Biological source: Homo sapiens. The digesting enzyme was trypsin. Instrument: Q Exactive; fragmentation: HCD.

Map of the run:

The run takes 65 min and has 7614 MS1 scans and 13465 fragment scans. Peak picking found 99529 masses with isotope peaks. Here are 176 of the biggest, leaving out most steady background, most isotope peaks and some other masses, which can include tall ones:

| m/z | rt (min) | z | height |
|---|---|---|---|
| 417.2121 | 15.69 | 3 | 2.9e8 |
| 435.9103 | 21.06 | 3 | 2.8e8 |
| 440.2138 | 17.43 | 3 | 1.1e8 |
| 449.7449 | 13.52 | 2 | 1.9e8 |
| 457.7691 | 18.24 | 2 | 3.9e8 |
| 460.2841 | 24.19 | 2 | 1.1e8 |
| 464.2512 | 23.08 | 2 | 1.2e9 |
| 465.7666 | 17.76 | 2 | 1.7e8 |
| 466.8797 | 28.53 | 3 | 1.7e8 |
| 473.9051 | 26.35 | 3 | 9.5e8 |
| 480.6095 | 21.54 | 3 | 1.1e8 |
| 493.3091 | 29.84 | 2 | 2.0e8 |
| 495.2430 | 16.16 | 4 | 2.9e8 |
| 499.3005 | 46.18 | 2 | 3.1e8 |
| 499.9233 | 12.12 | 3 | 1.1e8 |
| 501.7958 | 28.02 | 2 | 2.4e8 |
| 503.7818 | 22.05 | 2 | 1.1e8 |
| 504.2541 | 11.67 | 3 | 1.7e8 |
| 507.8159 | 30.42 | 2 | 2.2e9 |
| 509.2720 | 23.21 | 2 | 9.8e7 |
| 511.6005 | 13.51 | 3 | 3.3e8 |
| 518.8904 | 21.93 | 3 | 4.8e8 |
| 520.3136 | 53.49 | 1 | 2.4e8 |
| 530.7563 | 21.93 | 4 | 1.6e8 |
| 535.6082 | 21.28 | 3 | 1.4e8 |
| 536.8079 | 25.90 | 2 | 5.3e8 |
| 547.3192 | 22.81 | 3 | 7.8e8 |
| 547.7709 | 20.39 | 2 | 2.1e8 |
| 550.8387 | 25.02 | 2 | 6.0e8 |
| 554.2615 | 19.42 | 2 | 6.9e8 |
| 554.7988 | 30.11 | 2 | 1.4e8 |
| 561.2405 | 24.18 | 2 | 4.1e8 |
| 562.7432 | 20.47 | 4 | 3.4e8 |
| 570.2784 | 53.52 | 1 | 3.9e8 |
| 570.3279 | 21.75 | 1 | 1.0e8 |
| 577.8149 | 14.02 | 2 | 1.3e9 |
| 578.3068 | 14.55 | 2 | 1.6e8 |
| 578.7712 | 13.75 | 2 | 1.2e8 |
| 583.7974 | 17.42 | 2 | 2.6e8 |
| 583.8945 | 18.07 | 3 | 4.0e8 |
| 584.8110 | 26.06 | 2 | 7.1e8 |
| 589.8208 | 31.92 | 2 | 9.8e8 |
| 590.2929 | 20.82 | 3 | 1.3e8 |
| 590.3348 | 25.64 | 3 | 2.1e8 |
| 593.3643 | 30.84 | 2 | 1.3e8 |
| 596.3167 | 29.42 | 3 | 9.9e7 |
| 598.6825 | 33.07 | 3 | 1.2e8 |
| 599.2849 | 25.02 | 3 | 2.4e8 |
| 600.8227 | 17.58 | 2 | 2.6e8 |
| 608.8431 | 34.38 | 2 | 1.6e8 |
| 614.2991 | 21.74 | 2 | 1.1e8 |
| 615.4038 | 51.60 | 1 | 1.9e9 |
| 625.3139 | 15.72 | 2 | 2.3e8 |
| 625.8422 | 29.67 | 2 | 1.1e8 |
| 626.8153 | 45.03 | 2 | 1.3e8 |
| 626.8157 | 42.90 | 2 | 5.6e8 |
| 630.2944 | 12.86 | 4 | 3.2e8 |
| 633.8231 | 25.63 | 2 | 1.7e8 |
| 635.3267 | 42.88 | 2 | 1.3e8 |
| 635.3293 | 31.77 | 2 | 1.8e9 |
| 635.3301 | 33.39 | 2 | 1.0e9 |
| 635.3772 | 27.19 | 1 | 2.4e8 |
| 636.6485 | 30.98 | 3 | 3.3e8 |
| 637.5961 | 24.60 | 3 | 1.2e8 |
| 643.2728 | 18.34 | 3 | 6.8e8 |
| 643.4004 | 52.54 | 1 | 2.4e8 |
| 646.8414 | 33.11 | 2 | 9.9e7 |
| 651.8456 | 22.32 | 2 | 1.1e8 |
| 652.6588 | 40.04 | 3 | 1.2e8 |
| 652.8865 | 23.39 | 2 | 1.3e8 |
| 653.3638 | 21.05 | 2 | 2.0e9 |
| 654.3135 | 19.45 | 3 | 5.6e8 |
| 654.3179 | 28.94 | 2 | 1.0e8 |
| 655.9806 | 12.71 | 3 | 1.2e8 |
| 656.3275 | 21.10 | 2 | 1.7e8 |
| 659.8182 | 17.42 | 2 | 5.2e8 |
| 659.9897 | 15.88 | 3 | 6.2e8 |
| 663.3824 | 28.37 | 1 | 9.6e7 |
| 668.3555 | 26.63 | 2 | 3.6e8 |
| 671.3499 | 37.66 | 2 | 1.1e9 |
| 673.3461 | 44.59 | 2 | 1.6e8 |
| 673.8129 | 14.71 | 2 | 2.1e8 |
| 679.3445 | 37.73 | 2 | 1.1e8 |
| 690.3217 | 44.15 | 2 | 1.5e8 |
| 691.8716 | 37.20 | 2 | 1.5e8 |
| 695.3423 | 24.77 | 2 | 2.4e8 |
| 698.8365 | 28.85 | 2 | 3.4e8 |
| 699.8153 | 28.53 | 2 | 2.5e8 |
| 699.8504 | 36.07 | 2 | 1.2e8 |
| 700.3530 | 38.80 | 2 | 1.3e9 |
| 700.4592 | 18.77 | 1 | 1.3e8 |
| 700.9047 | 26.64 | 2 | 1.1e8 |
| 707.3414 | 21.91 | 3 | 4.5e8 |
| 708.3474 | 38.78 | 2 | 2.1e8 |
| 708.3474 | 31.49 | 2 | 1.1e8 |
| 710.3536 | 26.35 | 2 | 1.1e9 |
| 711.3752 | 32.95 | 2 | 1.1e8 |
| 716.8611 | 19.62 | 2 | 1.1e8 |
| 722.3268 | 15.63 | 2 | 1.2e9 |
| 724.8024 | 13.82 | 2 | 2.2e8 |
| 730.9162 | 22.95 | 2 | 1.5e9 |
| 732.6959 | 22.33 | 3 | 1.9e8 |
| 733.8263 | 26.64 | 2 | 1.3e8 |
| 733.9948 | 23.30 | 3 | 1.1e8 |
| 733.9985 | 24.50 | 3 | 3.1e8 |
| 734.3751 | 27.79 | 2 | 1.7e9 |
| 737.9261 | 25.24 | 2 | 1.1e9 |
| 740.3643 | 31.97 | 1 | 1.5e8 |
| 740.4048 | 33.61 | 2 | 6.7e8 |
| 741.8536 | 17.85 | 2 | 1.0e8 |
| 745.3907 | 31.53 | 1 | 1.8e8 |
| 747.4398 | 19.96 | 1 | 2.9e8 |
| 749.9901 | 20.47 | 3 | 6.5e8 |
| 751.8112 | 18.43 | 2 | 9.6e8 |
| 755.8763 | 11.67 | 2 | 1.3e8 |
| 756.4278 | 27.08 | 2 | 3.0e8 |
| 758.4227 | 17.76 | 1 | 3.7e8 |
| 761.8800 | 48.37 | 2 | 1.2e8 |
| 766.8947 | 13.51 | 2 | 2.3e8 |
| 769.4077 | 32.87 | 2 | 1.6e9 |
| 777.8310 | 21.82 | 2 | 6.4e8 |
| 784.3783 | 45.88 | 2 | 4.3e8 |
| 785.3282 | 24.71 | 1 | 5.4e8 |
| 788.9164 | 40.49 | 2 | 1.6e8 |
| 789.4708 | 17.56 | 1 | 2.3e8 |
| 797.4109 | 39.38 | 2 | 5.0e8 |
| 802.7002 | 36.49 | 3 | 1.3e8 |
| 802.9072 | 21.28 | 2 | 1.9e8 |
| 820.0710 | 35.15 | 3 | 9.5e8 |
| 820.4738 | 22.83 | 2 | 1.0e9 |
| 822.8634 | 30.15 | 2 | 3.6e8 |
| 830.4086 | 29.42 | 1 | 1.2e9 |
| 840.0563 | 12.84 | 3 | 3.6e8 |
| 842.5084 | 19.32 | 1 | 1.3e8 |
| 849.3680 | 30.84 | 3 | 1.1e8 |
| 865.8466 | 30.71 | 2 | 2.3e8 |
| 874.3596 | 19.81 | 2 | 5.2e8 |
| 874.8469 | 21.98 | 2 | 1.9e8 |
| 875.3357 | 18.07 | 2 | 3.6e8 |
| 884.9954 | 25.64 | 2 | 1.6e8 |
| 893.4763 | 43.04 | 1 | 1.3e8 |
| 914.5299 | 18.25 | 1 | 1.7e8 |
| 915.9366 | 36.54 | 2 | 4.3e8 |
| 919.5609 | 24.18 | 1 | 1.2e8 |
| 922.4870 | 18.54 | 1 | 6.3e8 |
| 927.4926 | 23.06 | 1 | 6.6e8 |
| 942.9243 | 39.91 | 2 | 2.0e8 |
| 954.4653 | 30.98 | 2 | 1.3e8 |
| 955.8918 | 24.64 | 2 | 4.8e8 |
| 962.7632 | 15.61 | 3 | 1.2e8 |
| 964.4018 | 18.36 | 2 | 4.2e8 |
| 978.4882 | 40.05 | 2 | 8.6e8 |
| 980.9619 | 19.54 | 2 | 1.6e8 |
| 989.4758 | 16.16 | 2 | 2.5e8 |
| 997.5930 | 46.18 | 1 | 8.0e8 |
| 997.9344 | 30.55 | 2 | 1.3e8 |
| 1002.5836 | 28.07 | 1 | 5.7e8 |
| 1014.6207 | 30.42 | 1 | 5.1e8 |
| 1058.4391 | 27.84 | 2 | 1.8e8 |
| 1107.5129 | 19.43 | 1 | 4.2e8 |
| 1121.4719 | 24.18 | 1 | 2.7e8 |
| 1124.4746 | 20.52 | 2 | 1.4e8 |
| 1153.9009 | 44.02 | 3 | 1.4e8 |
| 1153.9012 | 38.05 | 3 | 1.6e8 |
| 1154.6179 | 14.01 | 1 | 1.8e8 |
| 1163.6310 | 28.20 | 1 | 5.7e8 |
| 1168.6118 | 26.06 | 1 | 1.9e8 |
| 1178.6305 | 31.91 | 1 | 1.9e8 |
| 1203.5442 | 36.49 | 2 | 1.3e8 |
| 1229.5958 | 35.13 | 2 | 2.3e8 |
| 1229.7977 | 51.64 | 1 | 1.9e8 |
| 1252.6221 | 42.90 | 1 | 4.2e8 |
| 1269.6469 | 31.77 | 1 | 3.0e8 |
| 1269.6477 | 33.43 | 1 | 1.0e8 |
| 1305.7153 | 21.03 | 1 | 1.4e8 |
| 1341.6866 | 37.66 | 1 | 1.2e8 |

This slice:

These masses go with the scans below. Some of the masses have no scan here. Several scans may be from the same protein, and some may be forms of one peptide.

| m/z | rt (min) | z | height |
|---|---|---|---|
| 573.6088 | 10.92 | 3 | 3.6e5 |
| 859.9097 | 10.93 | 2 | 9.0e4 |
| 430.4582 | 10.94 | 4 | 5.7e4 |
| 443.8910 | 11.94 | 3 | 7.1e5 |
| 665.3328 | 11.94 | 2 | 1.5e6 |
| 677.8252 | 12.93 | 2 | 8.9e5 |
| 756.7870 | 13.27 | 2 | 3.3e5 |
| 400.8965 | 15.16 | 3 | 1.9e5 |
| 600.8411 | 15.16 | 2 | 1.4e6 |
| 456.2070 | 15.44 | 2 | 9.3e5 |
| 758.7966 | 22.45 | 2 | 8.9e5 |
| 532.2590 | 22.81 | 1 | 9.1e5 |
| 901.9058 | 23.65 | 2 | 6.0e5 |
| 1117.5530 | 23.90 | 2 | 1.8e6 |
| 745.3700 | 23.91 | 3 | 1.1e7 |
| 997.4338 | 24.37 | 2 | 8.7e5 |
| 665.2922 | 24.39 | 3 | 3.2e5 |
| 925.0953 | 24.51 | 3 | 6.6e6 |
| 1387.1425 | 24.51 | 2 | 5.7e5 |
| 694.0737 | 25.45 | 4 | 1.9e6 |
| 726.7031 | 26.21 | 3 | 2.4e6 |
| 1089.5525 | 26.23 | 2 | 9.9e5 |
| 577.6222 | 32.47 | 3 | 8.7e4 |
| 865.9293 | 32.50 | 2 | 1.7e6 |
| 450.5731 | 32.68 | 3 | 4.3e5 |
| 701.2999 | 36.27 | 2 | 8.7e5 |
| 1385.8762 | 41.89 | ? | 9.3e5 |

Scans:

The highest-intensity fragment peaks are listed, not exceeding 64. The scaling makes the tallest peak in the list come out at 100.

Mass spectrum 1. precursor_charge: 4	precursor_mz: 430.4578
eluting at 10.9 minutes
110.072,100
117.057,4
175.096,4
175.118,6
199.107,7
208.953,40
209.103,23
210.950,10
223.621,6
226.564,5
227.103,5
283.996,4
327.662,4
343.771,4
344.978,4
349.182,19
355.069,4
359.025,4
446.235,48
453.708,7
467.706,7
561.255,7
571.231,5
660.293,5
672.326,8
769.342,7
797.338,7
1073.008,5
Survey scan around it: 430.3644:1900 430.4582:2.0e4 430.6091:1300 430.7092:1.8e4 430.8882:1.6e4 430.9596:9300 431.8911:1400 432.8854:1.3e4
ID: AHHGEAGHHLPEPSSR
Certainty: high
Protein: Stanniocalcin-2 (STC2, O76061)
Fragment matches:
- 110.07: imm H
- 446.24: y4+
- 209.10: b2+
- 349.18: y3+
- 672.33: y6+
- 199.11: internal PE-CO
- 797.34: b8+
- 769.34: a8+
- 467.71: b9++
- 175.12: y1+
- 223.62: y4++
- 227.10: internal PE
- 660.29: b7+
- 327.66: y6-H2O++
- 175.10: y3++

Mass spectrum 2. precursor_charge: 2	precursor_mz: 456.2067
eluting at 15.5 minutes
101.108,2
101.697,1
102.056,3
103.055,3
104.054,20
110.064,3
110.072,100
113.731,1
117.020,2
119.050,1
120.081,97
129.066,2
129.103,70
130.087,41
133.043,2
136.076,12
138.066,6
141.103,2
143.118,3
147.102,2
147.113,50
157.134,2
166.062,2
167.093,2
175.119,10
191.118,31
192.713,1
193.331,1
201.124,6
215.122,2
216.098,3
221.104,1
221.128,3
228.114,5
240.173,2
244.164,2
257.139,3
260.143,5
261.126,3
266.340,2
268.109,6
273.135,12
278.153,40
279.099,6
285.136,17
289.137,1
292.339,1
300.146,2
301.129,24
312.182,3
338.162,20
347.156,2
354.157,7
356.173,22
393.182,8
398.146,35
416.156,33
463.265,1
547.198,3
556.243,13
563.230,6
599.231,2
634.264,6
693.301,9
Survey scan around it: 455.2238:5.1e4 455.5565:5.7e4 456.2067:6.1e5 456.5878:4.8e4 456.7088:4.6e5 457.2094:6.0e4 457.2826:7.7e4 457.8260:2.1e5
ID: AFHYDMK
Certainty: high
Fragment matches:
- 110.07: imm H
- 120.08: imm F
- 129.10: y1-H2O+
- 147.11: y1+
- 130.09: y1-NH3+
- 278.15: y2+
- 416.16: internal HYD
- 191.12: a2+
- 301.13: internal HY
- 356.17: b3+
- 104.05: imm M
- 338.16: b3-H2O+
- 285.14: internal FH
- 556.24: y4+
- 273.14: internal HY-CO
- 136.08: imm Y
- 693.30: y5+
- 393.18: y3+
- 634.26: b5+
- 563.23: internal FHYD
- 279.10: internal YD
- 260.14: y2-H2O+
- 547.20: internal HYDM
- 261.13: y2-NH3+
- 257.14: internal FH-CO
- 347.16: y5++
- 101.11: imm K

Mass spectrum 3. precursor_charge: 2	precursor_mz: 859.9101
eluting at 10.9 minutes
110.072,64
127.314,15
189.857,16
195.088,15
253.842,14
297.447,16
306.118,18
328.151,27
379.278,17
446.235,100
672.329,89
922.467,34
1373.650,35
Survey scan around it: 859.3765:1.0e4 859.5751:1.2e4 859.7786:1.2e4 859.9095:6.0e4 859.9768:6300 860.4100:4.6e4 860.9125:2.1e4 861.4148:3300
ID: AHHGEAGHHLPEPSSR
Certainty: fairly high
Protein: Stanniocalcin-2 (STC2, O76061)
Fragment matches:
- 446.24: y4+
- 672.33: y6+
- 110.07: imm H
- 1373.65: y13+
- 922.47: y8+
- 328.15: b3-H2O+
- 195.09: internal HG

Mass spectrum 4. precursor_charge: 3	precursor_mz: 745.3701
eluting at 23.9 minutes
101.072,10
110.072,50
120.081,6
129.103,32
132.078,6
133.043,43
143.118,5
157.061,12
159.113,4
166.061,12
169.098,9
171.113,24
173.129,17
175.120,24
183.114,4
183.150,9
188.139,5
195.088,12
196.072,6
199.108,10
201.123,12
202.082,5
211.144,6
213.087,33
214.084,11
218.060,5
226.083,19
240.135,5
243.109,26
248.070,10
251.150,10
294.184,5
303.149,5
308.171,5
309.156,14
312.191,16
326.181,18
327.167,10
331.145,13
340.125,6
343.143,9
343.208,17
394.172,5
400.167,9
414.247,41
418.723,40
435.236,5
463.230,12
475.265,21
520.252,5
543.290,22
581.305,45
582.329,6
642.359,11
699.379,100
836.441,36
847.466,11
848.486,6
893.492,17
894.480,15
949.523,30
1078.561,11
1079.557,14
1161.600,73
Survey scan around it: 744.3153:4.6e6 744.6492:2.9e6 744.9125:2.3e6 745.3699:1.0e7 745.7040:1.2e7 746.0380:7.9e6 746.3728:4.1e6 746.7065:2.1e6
ID: LGC[+57.0215]SLNQNSVPDIHGVEAPAR
Certainty: high
Protein: Dystroglycan 1 (DAG1, Q14118)
Fragment matches:
- 699.38: y7+
- 1161.60: y11+
- 110.07: imm H
- 581.31: y11++
- 133.04: imm C(cam)
- 414.25: y4+
- 418.72: y8++
- 836.44: y8+
- 213.09: internal PD
- 949.52: y9+
- 243.11: internal NQ
- 171.11: b2+
- 175.12: y1+
- 543.29: y5+
- 475.27: y9++
- 326.18: y3-NH3+
- 343.21: y3+
- 173.13: internal SL-CO
- 331.15: b3+
- 463.23: internal PDIH
- 195.09: internal HG
- 201.12: internal SL
- 642.36: y6+
- 251.15: internal IH
- 248.07: internal C[+57.0215]S
- 101.07: imm Q
- 169.10: internal AP
- 400.17: b4-H2O+
- 202.08: internal NS
- 520.25: internal PDIHG
- 240.14: internal APA
- 218.06: internal GC[+57.0215]
- 143.12: a2+
- 303.15: a3+
- 308.17: internal IHG
- 183.11: internal SL-H2O

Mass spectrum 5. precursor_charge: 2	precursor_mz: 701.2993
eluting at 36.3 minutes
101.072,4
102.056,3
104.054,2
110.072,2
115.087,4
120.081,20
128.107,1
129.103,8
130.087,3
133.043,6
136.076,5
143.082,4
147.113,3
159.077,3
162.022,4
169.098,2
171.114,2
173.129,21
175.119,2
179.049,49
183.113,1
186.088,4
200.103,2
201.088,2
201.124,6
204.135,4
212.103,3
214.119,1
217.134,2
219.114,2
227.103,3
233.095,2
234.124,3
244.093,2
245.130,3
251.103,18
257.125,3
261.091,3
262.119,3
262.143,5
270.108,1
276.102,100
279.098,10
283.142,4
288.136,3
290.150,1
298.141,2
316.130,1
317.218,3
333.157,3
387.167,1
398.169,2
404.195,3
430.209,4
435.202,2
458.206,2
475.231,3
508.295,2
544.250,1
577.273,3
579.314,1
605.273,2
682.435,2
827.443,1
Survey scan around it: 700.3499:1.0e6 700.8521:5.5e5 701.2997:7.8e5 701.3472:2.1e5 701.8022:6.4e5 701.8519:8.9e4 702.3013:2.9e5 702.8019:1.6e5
ID: AAANFFSASC[+57.0215]VPC[+57.0215]
Certainty: low
Fragment matches:
- 276.10: y2+
- 179.05: y1+
- 120.08: imm F
- 133.04: imm C(cam)
- 143.08: b2+
- 186.09: internal AN
- 115.09: a2+
- 234.12: internal NF-CO
- 159.08: internal SA
- 475.23: b5+
- 404.20: internal AANF
- 333.16: internal ANF
- 257.13: internal AAN
- 262.12: internal NF
- 605.27: b6-NH3+
- 458.21: b5-NH3+
- 214.12: b3+

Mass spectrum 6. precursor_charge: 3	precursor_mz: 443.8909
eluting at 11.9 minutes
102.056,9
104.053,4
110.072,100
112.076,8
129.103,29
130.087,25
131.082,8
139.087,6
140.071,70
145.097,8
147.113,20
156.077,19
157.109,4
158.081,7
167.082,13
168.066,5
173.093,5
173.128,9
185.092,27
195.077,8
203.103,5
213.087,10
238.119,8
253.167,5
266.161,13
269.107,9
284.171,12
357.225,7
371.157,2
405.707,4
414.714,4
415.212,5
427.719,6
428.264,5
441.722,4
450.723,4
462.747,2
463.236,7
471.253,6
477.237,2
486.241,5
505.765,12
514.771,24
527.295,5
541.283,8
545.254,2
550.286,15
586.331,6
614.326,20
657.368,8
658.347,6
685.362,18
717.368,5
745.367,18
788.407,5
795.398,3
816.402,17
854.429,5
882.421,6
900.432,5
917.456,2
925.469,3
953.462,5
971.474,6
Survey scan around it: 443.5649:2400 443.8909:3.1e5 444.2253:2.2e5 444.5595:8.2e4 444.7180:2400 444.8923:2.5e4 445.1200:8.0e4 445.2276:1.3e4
ID: ETASLRQEMHK
Certainty: high
Fragment matches:
- 110.07: imm H
- 129.10: y1-H2O+
- 130.09: y1-NH3+
- 514.77: y8++
- 147.11: y1+
- 550.29: y9++
- 266.16: y2-H2O+
- 505.77: y8-H2O++
- 284.17: y2+
- 213.09: b2-H2O+
- 102.06: a1+
- 541.28: y9-H2O++
- 357.23: internal SLR
- 658.35: b6+
- 471.25: y7++
- 527.30: internal LRQE
- 203.10: a2+
- 428.26: internal ASLR
- 415.21: y3+
- 414.71: y6++
- 405.71: y6-H2O++
- 104.05: imm M
- 371.16: b4-H2O+

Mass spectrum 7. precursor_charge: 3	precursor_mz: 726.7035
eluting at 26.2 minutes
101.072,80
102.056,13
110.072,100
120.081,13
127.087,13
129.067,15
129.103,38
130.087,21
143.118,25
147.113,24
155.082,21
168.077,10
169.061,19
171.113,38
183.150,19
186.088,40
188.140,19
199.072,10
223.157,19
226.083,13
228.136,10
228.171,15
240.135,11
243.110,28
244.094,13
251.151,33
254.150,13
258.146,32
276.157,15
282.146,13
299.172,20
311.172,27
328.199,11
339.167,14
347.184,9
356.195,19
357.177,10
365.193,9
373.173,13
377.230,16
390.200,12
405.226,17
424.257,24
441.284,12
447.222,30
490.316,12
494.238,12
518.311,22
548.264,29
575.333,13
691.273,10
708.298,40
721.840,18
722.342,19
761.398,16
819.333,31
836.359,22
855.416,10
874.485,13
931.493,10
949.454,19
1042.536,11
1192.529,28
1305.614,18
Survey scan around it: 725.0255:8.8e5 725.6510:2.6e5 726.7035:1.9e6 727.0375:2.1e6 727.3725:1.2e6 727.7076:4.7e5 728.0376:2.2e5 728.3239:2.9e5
ID: LGQGIGPIHLNEIQC[+57.0215]TGNEK
Certainty: high
Protein: Lysyl oxidase homolog 2 (LOXL2, Q9Y4K0)
Fragment matches:
- 110.07: imm H
- 101.07: imm Q
- 186.09: internal GQ
- 708.30: y6+
- 171.11: b2+
- 129.10: y1-H2O+
- 251.15: internal IH
- 258.15: y2-H2O+
- 819.33: y7-NH3+
- 447.22: y4+
- 548.26: y5+
- 243.11: internal GQG
- 1192.53: y10+
- 143.12: a2+
- 147.11: y1+
- 836.36: y7+
- 155.08: internal GP
- 130.09: y1-NH3+
- 299.17: b3+
- 356.20: b4+
- 223.16: internal IH-CO
- 722.34: y12++ iso1
- 1305.61: y11+
- 721.84: y12++
- 405.23: internal GPIH
- 276.16: y2+
- 339.17: b4-NH3+
- 226.08: internal NE-H2O
- 127.09: internal GP-CO
- 575.33: internal PIHLN
- 373.17: y3-NH3+
- 102.06: imm E
- 282.15: b3-NH3+
- 244.09: internal NE
- 390.20: y3+
- 494.24: internal HLNE
- 328.20: a4+
- 691.27: y6-NH3+
- 855.42: y15++
- 357.18: internal LNE
- 228.14: internal LN
- 365.19: internal HLN

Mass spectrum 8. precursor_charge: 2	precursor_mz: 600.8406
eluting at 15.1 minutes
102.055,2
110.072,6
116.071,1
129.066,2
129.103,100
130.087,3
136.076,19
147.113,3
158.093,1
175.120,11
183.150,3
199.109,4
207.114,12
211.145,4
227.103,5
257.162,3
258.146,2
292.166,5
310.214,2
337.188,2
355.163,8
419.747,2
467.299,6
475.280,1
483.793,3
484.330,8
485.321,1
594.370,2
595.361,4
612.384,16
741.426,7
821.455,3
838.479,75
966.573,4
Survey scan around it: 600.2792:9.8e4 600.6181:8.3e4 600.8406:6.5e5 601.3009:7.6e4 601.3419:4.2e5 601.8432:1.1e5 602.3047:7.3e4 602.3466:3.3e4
ID: AYKPEQPLVR
Certainty: high
Protein: Lysyl oxidase homolog 2 (LOXL2, Q9Y4K0)
Fragment matches:
- 838.48: y7+
- 136.08: imm Y
- 612.38: y5+
- 207.11: a2+
- 175.12: y1+
- 484.33: y4+
- 355.16: internal PEQ
- 741.43: y6+
- 467.30: y4-NH3+
- 227.10: internal PE
- 292.17: internal YK
- 595.36: y5-NH3+
- 199.11: internal PE-CO
- 211.15: internal PL
- 966.57: y8+
- 821.46: y7-NH3+
- 183.15: internal PL-CO
- 483.79: y8++
- 257.16: y2-NH3+
- 419.75: y7++
- 310.21: internal PLV
- 102.06: imm E
- 158.09: y1-NH3+
- 475.28: y8-NH3++

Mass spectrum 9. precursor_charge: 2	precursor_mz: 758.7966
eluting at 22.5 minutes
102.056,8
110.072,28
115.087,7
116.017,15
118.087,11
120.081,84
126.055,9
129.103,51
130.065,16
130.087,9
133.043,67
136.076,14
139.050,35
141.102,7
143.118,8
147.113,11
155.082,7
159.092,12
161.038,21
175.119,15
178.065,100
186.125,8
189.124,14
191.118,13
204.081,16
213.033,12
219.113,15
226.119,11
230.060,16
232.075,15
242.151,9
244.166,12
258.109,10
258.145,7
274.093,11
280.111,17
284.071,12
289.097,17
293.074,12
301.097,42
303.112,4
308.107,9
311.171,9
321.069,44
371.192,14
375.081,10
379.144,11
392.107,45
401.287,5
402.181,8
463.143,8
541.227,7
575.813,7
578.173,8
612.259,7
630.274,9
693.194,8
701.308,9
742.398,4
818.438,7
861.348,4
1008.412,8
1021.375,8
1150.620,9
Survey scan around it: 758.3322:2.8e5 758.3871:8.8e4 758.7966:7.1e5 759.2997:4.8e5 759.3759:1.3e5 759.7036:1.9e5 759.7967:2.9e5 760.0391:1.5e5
ID: C[+57.0215]C[+57.0215]AADDKEAC[+57.0215]FAV
Certainty: high
Fragment matches:
- 120.08: imm F
- 133.04: a1+
- 392.11: b3+
- 321.07: b2+
- 189.12: y2+
- 293.07: a2+
- 379.14: internal AC[+57.0215]F
- 118.09: y1+
- 258.11: internal AAD
- 578.17: b5+
- 463.14: b4+
- 102.06: imm E
- 693.19: b6+
- 1021.38: b9+
- 303.11: internal C[+57.0215]AA

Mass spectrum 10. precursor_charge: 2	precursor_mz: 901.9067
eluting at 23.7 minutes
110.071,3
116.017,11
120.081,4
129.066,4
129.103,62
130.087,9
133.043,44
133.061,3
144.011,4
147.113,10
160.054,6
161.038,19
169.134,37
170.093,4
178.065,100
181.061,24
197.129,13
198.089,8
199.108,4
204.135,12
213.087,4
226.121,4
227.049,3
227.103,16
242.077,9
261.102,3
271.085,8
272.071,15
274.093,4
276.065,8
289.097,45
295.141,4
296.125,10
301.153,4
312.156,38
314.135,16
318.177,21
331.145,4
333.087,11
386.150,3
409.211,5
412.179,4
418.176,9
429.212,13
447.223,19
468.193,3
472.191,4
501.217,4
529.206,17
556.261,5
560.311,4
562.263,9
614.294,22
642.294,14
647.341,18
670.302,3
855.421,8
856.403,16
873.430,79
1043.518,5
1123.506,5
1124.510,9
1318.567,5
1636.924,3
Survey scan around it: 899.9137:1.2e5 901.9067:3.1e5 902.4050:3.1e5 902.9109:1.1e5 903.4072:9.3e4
ID: C[+57.0215]QPVDC[+57.0215]GIPESIENGK
Certainty: high
Protein: Complement C1s subcomponent (C1S, P09871)
Fragment matches:
- 873.43: y8+
- 129.10: y1-H2O+
- 289.10: b2+
- 133.04: a1+
- 312.16: internal PVD
- 318.18: y3+
- 447.22: y4+
- 647.34: y6+
- 529.21: internal PVDC[+57.0215]G
- 856.40: y8-NH3+
- 314.14: internal PES
- 272.07: b2-NH3+
- 642.29: internal PVDC[+57.0215]GI
- 429.21: y4-H2O+
- 204.14: y2+
- 333.09: internal DC[+57.0215]G
- 147.11: y1+
- 296.13: internal PES-H2O
- 130.09: y1-NH3+
- 855.42: y8-H2O+
- 271.09: b2-H2O+
- 556.26: internal PESIE
- 1043.52: y10+
- 331.15: internal C[+57.0215]GI
- 301.15: y3-NH3+
- 560.31: y5+
- 670.30: internal PESIEN
- 386.15: b3+
- 261.10: a2+
- 468.19: b4-NH3+

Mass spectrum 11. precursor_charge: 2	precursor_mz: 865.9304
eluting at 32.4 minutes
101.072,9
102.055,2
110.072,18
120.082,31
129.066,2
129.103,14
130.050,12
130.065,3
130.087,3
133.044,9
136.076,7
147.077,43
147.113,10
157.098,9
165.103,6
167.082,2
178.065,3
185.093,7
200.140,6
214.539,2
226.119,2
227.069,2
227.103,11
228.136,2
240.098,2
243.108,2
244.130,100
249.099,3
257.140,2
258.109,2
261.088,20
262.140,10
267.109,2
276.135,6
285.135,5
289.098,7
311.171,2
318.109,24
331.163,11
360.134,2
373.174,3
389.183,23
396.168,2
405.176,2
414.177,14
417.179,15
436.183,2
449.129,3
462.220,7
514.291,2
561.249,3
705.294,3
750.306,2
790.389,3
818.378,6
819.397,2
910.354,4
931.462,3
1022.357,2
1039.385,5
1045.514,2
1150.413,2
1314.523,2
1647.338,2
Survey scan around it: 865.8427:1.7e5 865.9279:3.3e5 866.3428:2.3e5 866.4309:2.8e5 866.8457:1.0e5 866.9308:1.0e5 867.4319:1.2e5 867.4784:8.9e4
ID: FEHFSGLLNNQLSPQ
Certainty: high
Protein: Lysyl oxidase homolog 2 (LOXL2, Q9Y4K0)
Fragment matches:
- 244.13: y2+
- 147.08: y1+
- 120.08: imm F
- 110.07: imm H
- 414.18: b3+
- 130.05: y1-NH3+
- 331.16: y3+
- 227.10: y2-NH3+
- 157.10: internal SP-CO
- 101.07: imm Q
- 185.09: internal SP
- 200.14: internal LN-CO
- 818.38: b7+
- 285.14: internal HF
- 561.25: b4+
- 705.29: b6+
- 790.39: a7+
- 249.10: internal EH-H2O
- 931.46: b8+
- 228.14: internal LN
- 267.11: internal EH
- 226.12: y2-H2O+
- 1045.51: b9+
- 257.14: internal HF-CO
- 396.17: b3-H2O+
- 243.11: internal NQ
- 102.06: imm E
- 167.08: internal SP-H2O
- 129.07: y1-H2O+

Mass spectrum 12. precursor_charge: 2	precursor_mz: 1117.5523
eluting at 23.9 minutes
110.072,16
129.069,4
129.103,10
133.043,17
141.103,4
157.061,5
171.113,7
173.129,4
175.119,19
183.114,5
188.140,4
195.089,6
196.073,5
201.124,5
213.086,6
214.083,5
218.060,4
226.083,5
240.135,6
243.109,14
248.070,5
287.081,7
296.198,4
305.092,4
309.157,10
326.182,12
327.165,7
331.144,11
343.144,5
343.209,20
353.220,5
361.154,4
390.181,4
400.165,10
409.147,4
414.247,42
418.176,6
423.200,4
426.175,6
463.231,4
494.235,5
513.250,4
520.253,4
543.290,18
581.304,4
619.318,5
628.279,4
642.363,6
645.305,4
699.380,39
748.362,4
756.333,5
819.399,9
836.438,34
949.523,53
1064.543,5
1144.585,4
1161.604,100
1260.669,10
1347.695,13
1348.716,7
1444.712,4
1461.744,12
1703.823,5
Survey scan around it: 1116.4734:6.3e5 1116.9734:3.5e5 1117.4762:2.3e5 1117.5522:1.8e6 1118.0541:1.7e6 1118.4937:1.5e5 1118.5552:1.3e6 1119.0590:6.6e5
Same neutral mass as scan 4, at another charge and at about the same time. The peaks in common include that scan's y4+, y5+, y6+, y7+, y8+, y9+, y11+ and y11++.
ID: LGC[+57.0215]SLNQNSVPDIHGVEAPAR
Certainty: high
Protein: Dystroglycan 1 (DAG1, Q14118)
Fragment matches:
- 1161.60: y11+
- 949.52: y9+
- 414.25: y4+
- 699.38: y7+
- 836.44: y8+
- 343.21: y3+
- 175.12: y1+
- 543.29: y5+
- 133.04: imm C(cam)
- 110.07: imm H
- 243.11: internal NQ
- 1347.70: y13+
- 326.18: y3-NH3+
- 1461.74: y14+
- 331.14: b3+
- 1260.67: y12+
- 400.17: b4-H2O+
- 171.11: b2+
- 287.08: internal GC[+57.0215]S-H2O
- 240.14: internal APA
- 195.09: internal HG
- 213.09: internal PD
- 418.18: b4+
- 642.36: y6+
- 756.33: b7-NH3+
- 248.07: internal C[+57.0215]S
- 1064.54: y10+
- 343.14: internal C[+57.0215]SL-H2O
- 183.11: internal SL-H2O
- 201.12: internal SL
- 619.32: internal PDIHGV
- 361.15: internal C[+57.0215]SL
- 628.28: b6-NH3+
- 513.25: b5-H2O+
- 423.20: internal DIHG
- 173.13: internal SL-CO
- 1144.59: y11-NH3+
- 645.31: b6+
- 520.25: internal PDIHG
- 305.09: internal GC[+57.0215]S
- 218.06: internal GC[+57.0215]
- 390.18: a4+
- 1444.71: y14-NH3+
- 581.30: y11++
- 463.23: internal PDIH

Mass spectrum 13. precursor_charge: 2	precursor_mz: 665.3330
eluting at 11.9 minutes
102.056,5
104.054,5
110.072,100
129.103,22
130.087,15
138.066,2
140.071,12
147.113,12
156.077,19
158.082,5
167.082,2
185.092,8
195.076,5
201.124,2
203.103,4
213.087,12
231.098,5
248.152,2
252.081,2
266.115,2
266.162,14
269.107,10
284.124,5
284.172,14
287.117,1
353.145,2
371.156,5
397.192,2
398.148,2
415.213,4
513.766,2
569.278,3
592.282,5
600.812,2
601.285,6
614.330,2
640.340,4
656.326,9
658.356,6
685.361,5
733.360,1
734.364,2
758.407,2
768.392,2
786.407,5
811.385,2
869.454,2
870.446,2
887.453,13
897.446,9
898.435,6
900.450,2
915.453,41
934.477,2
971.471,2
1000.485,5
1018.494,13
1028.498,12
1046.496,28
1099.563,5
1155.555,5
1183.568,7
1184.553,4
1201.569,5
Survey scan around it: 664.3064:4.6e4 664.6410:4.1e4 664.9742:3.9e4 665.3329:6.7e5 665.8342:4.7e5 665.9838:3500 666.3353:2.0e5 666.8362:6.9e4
Same neutral mass as scan 6, in a different charge state and at about the same time. Shared peaks include that scan's b6+, y1+, y2+ and y3+.
ID: ETASLRQEMHK
Certainty: high
Fragment matches:
- 110.07: imm H
- 915.45: b8+
- 1046.50: b9+
- 129.10: y1-H2O+
- 130.09: y1-NH3+
- 266.16: y2-H2O+
- 284.17: y2+
- 1018.49: a9+
- 147.11: y1+
- 213.09: b2-H2O+
- 269.11: internal MH
- 897.45: b8-H2O+
- 656.33: prec-H2O++
- 898.44: b8-NH3+
- 658.36: b6+
- 284.12: b3-H2O+
- 102.06: a1+
- 371.16: b4-H2O+
- 592.28: b10++
- 786.41: b7+
- 1099.56: y9+
- 231.10: b2+
- 104.05: imm M
- 203.10: a2+
- 415.21: y3+
- 640.34: b6-H2O+
- 600.81: y10++
- 201.12: internal SL
- 811.39: y6-NH3+
- 398.15: internal EMH

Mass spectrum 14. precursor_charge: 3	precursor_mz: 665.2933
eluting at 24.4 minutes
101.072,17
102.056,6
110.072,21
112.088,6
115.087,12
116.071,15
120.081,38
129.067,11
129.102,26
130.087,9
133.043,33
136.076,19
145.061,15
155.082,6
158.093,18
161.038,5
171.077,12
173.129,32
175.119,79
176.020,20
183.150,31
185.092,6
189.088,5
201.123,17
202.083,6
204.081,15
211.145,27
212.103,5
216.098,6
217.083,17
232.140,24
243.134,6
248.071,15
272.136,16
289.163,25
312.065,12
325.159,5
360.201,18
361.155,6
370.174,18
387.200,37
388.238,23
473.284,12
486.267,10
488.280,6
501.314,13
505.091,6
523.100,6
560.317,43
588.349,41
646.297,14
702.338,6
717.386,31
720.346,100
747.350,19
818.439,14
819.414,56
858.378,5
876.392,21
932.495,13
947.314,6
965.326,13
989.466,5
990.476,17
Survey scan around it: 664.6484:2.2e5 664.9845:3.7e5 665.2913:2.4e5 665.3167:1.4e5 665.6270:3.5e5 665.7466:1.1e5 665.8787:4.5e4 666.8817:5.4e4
ID: TDSC[+57.0215]QGDSGGPLVC[+57.0215]SLQGR
Certainty: high
Protein: Urokinase-type plasminogen activator (PLAU, P00749)
Fragment matches:
- 720.35: y6+
- 175.12: y1+
- 819.41: y7+
- 560.32: y5+
- 133.04: imm C(cam)
- 232.14: y2+
- 360.20: y3+
- 158.09: y1-NH3+
- 101.07: imm Q
- 217.08: b2+
- 965.33: b10+
- 932.50: y8+
- 473.28: y4+
- 947.31: b10-H2O+
- 202.08: internal SGG
- 702.34: y6-H2O+
- 112.09: imm R-NH3
- 361.16: internal C[+57.0215]SL
- 212.10: internal GGP
- 189.09: a2+

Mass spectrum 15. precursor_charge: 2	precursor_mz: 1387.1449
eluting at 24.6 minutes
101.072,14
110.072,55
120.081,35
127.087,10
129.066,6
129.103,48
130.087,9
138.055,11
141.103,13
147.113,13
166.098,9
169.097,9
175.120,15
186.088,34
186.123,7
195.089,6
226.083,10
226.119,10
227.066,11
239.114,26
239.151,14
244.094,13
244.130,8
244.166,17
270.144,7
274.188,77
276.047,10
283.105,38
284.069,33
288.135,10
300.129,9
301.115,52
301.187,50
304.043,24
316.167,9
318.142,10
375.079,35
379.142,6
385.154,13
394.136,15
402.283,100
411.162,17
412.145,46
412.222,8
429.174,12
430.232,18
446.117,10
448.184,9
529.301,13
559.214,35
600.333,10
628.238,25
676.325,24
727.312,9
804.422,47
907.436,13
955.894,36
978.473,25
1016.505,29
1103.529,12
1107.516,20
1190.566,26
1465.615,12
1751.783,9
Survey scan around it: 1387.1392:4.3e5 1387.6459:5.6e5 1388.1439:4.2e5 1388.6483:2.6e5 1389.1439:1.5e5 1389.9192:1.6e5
ID: QDGQFSVLFTK[+57.0215]C[+57.0215]DSSPDSAEDVRK
Certainty: low
Fragment matches:
- 402.28: y3+
- 301.12: b3+
- 129.10: y1-H2O+
- 804.42: y7+
- 412.15: b4-NH3+
- 283.11: b3-H2O+
- 559.21: b5-NH3+
- 120.08: imm F
- 1016.51: y9+
- 1190.57: y11+
- 411.16: b4-H2O+
- 101.07: a1+
- 147.11: y1+
- 244.09: b2+
- 1103.53: y10+
- 1465.62: y13+
- 429.17: b4+
- 227.07: b2-NH3+
- 226.08: b2-H2O+
- 1751.78: y15+
- 130.09: y1-NH3+
- 448.18: internal DGQF

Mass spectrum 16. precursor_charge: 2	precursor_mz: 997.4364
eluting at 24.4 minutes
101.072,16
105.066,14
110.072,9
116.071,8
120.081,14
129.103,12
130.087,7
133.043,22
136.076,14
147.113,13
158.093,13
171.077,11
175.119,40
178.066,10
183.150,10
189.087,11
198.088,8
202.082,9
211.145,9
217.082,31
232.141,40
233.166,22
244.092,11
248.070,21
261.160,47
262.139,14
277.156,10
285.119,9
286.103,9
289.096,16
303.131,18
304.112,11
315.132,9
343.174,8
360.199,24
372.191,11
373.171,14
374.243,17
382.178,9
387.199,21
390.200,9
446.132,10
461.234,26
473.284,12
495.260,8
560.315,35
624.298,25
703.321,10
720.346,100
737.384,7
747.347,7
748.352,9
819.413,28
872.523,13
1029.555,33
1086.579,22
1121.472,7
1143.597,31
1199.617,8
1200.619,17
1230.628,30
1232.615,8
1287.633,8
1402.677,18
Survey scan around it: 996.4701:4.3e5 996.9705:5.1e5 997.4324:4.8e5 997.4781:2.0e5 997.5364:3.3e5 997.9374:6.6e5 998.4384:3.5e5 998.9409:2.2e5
Same neutral mass as scan 14, at another charge and at about the same time. Recurring here: scan 14's b2+, y1+, y2+, y3+, y4+, y5+, y6+ and y7+.
ID: TDSC[+57.0215]QGDSGGPLVC[+57.0215]SLQGR
Certainty: high
Protein: Urokinase-type plasminogen activator (PLAU, P00749)
Fragment matches:
- 720.35: y6+
- 232.14: y2+
- 175.12: y1+
- 560.32: y5+
- 1029.56: y9+
- 1143.60: y11+
- 217.08: b2+
- 1230.63: y12+
- 819.41: y7+
- 360.20: y3+
- 133.04: imm C(cam)
- 1086.58: y10+
- 248.07: internal SC[+57.0215]
- 1402.68: y14+
- 101.07: imm Q
- 289.10: internal C[+57.0215]Q
- 158.09: y1-NH3+
- 473.28: y4+
- 304.11: b3+
- 189.09: a2+
- 183.15: internal PL-CO
- 446.13: b4-H2O+
- 703.32: y6-NH3+
- 286.10: b3-H2O+
- 211.15: internal PL
- 343.17: y3-NH3+
Looks chimeric with: SGGSTTSQSPLLETC[+57.0215]VPDR/2 at m/z 996.47, with b3+ 202.08, y3+ 387.20, y6+ 747.35, y10+ 1199.62

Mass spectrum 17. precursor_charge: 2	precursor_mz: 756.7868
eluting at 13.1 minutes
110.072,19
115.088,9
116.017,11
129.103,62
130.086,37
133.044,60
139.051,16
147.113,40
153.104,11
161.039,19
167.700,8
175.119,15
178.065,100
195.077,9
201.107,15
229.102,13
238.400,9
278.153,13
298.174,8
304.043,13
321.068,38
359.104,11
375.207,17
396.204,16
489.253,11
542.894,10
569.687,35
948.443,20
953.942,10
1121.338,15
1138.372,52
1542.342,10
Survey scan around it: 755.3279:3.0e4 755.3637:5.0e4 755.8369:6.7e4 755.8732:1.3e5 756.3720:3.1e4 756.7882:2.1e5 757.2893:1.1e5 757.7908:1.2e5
ID: C[+57.0215]C[+57.0215]EDGMRDNPMK
Certainty: high
Fragment matches:
- 129.10: y1-H2O+
- 133.04: a1+
- 1138.37: b9+
- 147.11: y1+
- 321.07: b2+
- 130.09: y1-NH3+
- 569.69: b9++
- 948.44: y8+
- 375.21: y3+
- 1121.34: b9-NH3+
- 201.11: internal PM-CO
- 229.10: internal PM
- 278.15: y2+
- 489.25: y4+

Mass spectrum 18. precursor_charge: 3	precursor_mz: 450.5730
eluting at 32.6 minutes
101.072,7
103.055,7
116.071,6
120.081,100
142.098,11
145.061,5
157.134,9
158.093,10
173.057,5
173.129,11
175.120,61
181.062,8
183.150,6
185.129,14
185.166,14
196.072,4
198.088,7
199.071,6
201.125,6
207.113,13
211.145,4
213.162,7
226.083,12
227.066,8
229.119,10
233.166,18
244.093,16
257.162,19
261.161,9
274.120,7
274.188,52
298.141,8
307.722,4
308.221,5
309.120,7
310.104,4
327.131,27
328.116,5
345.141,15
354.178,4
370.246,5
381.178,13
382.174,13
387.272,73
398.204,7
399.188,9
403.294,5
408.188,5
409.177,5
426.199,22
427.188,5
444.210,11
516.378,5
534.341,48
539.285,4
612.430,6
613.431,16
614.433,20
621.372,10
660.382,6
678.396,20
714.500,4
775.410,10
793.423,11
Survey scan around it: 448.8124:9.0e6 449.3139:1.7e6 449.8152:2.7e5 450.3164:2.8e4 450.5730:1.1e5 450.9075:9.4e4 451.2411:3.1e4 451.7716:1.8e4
ID: QDTVIDGSFIVR
Certainty: low
Alternatives: QDTVLDGSFIVR [low]
Mass alone cannot separate the I and L versions.
Fragment matches (best match):
- 120.08: imm F
- 387.27: y3+
- 175.12: y1+
- 274.19: y2+
- 534.34: y4+
- 327.13: b3-H2O+
- 426.20: b4-H2O+
- 678.40: y6+
- 257.16: y2-NH3+
- 233.17: internal FI-CO
- 244.09: b2+
- 345.14: b3+
- 185.17: internal VI-CO
- 226.08: b2-H2O+
- 173.13: internal TV-CO
- 444.21: b4+
- 793.42: y7+
- 229.12: internal ID
- 621.37: y5+
- 775.41: y7-H2O+
- 158.09: y1-NH3+
- 261.16: internal FI
- 227.07: b2-NH3+
- 213.16: internal VI
- 101.07: a1+
- 660.38: y6-H2O+
- 201.13: internal TV
- 145.06: internal GS
- 427.19: b4-NH3+
- 328.12: b3-NH3+
- 173.06: internal DG
- 370.25: y3-NH3+
- 539.29: b5-H2O+

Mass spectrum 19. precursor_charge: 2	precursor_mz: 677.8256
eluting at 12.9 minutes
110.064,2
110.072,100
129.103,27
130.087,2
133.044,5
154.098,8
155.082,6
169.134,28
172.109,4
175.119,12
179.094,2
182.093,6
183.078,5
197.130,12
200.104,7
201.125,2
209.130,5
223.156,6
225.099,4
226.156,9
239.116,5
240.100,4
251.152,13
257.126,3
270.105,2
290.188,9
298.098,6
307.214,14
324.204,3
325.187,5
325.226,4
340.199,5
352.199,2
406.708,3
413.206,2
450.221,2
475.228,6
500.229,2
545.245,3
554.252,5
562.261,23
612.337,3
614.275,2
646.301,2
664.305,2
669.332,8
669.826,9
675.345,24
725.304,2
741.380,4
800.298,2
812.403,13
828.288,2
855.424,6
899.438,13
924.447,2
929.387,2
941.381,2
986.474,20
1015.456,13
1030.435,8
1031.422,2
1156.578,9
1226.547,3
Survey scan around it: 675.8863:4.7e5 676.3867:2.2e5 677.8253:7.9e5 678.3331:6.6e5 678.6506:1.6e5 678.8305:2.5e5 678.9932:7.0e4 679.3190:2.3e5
ID: KPVTDAENC[+57.0215]HLA
Certainty: high
Fragment matches:
- 110.07: imm H
- 307.21: b3-H2O+
- 1015.46: b9+
- 226.16: b2+
- 1030.44: y9+
- 855.42: b8+
- 340.20: y3+
- 133.04: imm C(cam)
- 209.13: b2-NH3+
- 325.23: b3+
- 741.38: b7+
- 612.34: b6+
- 1226.55: y11+
- 929.39: y8+
- 500.23: y4+
- 614.28: y5+
- 413.21: internal PVTD
- 725.30: y6-H2O+

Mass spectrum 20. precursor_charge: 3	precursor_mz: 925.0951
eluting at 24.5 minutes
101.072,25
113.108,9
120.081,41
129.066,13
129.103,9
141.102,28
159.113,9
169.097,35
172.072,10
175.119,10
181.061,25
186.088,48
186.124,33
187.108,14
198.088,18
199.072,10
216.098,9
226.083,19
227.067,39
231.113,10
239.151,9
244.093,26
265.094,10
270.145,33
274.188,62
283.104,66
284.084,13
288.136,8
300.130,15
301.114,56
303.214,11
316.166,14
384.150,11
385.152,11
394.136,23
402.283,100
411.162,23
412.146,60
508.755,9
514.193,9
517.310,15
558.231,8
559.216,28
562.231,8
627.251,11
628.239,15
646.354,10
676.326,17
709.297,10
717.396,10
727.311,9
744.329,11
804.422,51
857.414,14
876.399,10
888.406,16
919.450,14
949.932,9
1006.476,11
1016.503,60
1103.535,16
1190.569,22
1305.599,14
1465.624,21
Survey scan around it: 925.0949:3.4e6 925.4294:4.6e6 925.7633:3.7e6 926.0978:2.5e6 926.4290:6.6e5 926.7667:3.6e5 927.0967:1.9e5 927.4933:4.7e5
ID: QDGQFSVLFTK[+57.0215]C[+57.0215]DSSPDSAEDVRK
Certainty: medium
Fragment matches:
- 402.28: y3+
- 283.10: b3-H2O+
- 412.15: b4-NH3+
- 1016.50: y9+
- 301.11: b3+
- 804.42: y7+
- 186.09: internal GQ
- 120.08: imm F
- 227.07: b2-NH3+
- 169.10: internal SV-H2O
- 559.22: b5-NH3+
- 244.09: b2+
- 101.07: a1+
- 411.16: b4-H2O+
- 1190.57: y11+
- 1465.62: y13+
- 226.08: b2-H2O+
- 1103.54: y10+
- 517.31: y4+
- 1305.60: y12+
- 919.45: y8+
- 187.11: internal SV
- 857.41: b8-H2O+
- 744.33: b7-H2O+
- 1006.48: y17++
- 303.21: y2+
- 717.40: y6+
- 876.40: y15++
- 646.35: y5+
- 949.93: y16++
- 129.10: y1-H2O+
- 159.11: internal SV-CO
- 508.76: y9++
- 216.10: a2+
- 558.23: b5-H2O+
- 562.23: internal TK[+57.0215]C[+57.0215]D

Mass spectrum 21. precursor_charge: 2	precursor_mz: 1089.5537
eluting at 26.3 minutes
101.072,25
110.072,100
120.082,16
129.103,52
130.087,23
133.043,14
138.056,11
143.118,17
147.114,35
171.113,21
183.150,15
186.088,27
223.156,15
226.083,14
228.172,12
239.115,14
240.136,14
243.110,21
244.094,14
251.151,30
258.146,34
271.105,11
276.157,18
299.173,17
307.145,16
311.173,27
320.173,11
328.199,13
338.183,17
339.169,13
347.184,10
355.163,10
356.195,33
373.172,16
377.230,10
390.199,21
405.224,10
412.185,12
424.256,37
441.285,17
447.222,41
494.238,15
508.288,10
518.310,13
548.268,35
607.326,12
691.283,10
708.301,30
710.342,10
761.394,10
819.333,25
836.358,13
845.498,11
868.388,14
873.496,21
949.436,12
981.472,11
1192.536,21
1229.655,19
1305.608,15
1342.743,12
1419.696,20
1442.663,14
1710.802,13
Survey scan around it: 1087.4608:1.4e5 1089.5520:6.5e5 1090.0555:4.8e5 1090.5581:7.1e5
The same neutral mass as scan 7, in a different charge state and at about the same time. The peaks in common include scan 7's y2+, y3+, y4+, y5+, y6+, y7+, y10+ and y11+.
ID: LGQGIGPIHLNEIQC[+57.0215]TGNEK
Certainty: high
Protein: Lysyl oxidase homolog 2 (LOXL2, Q9Y4K0)
Fragment matches:
- 110.07: imm H
- 129.10: y1-H2O+
- 447.22: y4+
- 147.11: y1+
- 548.27: y5+
- 258.15: y2-H2O+
- 356.20: b4+
- 708.30: y6+
- 251.15: internal IH
- 186.09: internal GQ
- 819.33: y7-NH3+
- 101.07: imm Q
- 130.09: y1-NH3+
- 390.20: y3+
- 873.50: b9+
- 1192.54: y10+
- 243.11: internal GQG
- 171.11: b2+
- 1229.66: b12+
- 276.16: y2+
- 299.17: b3+
- 143.12: a2+
- 338.18: b4-H2O+
- 373.17: y3-NH3+
- 1305.61: y11+
- 494.24: internal HLNE
- 223.16: internal IH-CO
- 226.08: internal NE-H2O
- 1442.66: y12+
- 244.09: internal NE
- 133.04: imm C(cam)
- 836.36: y7+
- 328.20: a4+
- 339.17: b4-NH3+
- 949.44: y8+
- 1342.74: b13+
- 845.50: a9+
- 405.22: internal GPIH
- 691.28: y6-NH3+
- 508.29: b6-H2O+

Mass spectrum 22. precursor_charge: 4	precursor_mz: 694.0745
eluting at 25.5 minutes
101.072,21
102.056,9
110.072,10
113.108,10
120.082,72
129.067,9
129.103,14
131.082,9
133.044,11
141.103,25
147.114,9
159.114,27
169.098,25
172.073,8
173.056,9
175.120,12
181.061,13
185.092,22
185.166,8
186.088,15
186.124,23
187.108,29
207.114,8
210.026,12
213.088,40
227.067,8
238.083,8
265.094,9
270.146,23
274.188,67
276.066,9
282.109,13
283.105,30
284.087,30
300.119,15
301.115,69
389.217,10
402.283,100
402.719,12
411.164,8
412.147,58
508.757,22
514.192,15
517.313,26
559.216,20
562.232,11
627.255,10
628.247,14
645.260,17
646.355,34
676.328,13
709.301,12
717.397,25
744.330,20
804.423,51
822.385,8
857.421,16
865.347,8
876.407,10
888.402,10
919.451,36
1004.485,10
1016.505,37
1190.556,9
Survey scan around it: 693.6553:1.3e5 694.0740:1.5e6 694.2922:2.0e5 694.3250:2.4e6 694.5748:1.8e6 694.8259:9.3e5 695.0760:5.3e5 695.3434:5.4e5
ID: QDGQFSVLFTK[+57.0215]C[+57.0215]DSSPDSAEDVRK
Certainty: very low
Fragment matches:
- 402.28: y3+
- 120.08: imm F
- 301.12: b3+
- 412.15: b4-NH3+
- 804.42: y7+
- 213.09: internal PD
- 1016.51: y9+
- 919.45: y8+
- 646.36: y5+
- 283.11: b3-H2O+
- 284.09: b3-NH3+
- 187.11: internal SV
- 159.11: internal SV-CO
- 517.31: y4+
- 717.40: y6+
- 169.10: internal SV-H2O
- 508.76: y9++
- 185.09: internal SP
- 101.07: a1+
- 744.33: b7-H2O+
- 559.22: b5-NH3+
- 645.26: b6-H2O+
- 857.42: b8-H2O+
- 300.12: internal SPD
- 186.09: internal GQ
- 129.10: y1-H2O+
- 282.11: internal SPD-H2O
- 402.72: y7++
- 562.23: internal TK[+57.0215]C[+57.0215]D
- 133.04: imm C(cam)
- 1004.49: b9-H2O+
- 876.41: y15++
- 147.11: y1+
- 276.07: internal C[+57.0215]D
- 1190.56: y11+
- 173.06: internal DG
- 102.06: imm E
- 227.07: b2-NH3+
- 411.16: b4-H2O+

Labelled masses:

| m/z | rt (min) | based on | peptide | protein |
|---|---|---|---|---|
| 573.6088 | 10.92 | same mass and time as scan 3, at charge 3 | AHHGEAGHHLPEPSSR | STC2 |
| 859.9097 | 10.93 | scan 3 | AHHGEAGHHLPEPSSR | STC2 |
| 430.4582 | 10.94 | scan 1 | AHHGEAGHHLPEPSSR | STC2 |
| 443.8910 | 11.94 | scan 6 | ETASLRQEMHK | - |
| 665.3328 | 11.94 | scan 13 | ETASLRQEMHK | - |
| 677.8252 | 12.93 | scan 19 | KPVTDAENC[+57.0215]HLA | - |
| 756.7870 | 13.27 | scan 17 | C[+57.0215]C[+57.0215]EDGMRDNPMK | - |
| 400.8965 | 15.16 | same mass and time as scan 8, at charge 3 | AYKPEQPLVR | LOXL2 |
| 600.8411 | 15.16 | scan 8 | AYKPEQPLVR | LOXL2 |
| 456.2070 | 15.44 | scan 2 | AFHYDMK | - |
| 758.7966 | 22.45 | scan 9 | C[+57.0215]C[+57.0215]AADDKEAC[+57.0215]FAV | - |
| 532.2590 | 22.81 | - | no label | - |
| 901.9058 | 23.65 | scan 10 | C[+57.0215]QPVDC[+57.0215]GIPESIENGK | C1S |
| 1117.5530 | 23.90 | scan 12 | LGC[+57.0215]SLNQNSVPDIHGVEAPAR | DAG1 |
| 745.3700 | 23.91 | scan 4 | LGC[+57.0215]SLNQNSVPDIHGVEAPAR | DAG1 |
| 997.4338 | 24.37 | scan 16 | TDSC[+57.0215]QGDSGGPLVC[+57.0215]SLQGR | PLAU |
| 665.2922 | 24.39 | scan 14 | TDSC[+57.0215]QGDSGGPLVC[+57.0215]SLQGR | PLAU |
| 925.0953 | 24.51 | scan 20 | QDGQFSVLFTK[+57.0215]C[+57.0215]DSSPDSAEDVRK (uncertain) | - |
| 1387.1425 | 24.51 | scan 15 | QDGQFSVLFTK[+57.0215]C[+57.0215]DSSPDSAEDVRK (only a guess) | - |
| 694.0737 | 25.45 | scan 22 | QDGQFSVLFTK[+57.0215]C[+57.0215]DSSPDSAEDVRK (only a guess) | - |
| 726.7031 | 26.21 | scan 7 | LGQGIGPIHLNEIQC[+57.0215]TGNEK | LOXL2 |
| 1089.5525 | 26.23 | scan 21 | LGQGIGPIHLNEIQC[+57.0215]TGNEK | LOXL2 |
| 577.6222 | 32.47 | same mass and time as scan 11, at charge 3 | FEHFSGLLNNQLSPQ | LOXL2 |
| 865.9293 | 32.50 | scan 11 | FEHFSGLLNNQLSPQ | LOXL2 |
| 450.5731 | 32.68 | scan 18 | QDTVIDGSFIVR (I or L uncertain) | - |
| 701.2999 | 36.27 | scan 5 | AAANFFSASC[+57.0215]VPC[+57.0215] (only a guess) | - |
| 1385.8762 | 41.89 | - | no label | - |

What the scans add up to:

- Scans 7, 8, 11 and 21: 3 peptides of Lysyl oxidase homolog 2 (LOXL2, Q9Y4K0). These scans cover residues 318-327, 381-400 and 760-774 of its 774 residues.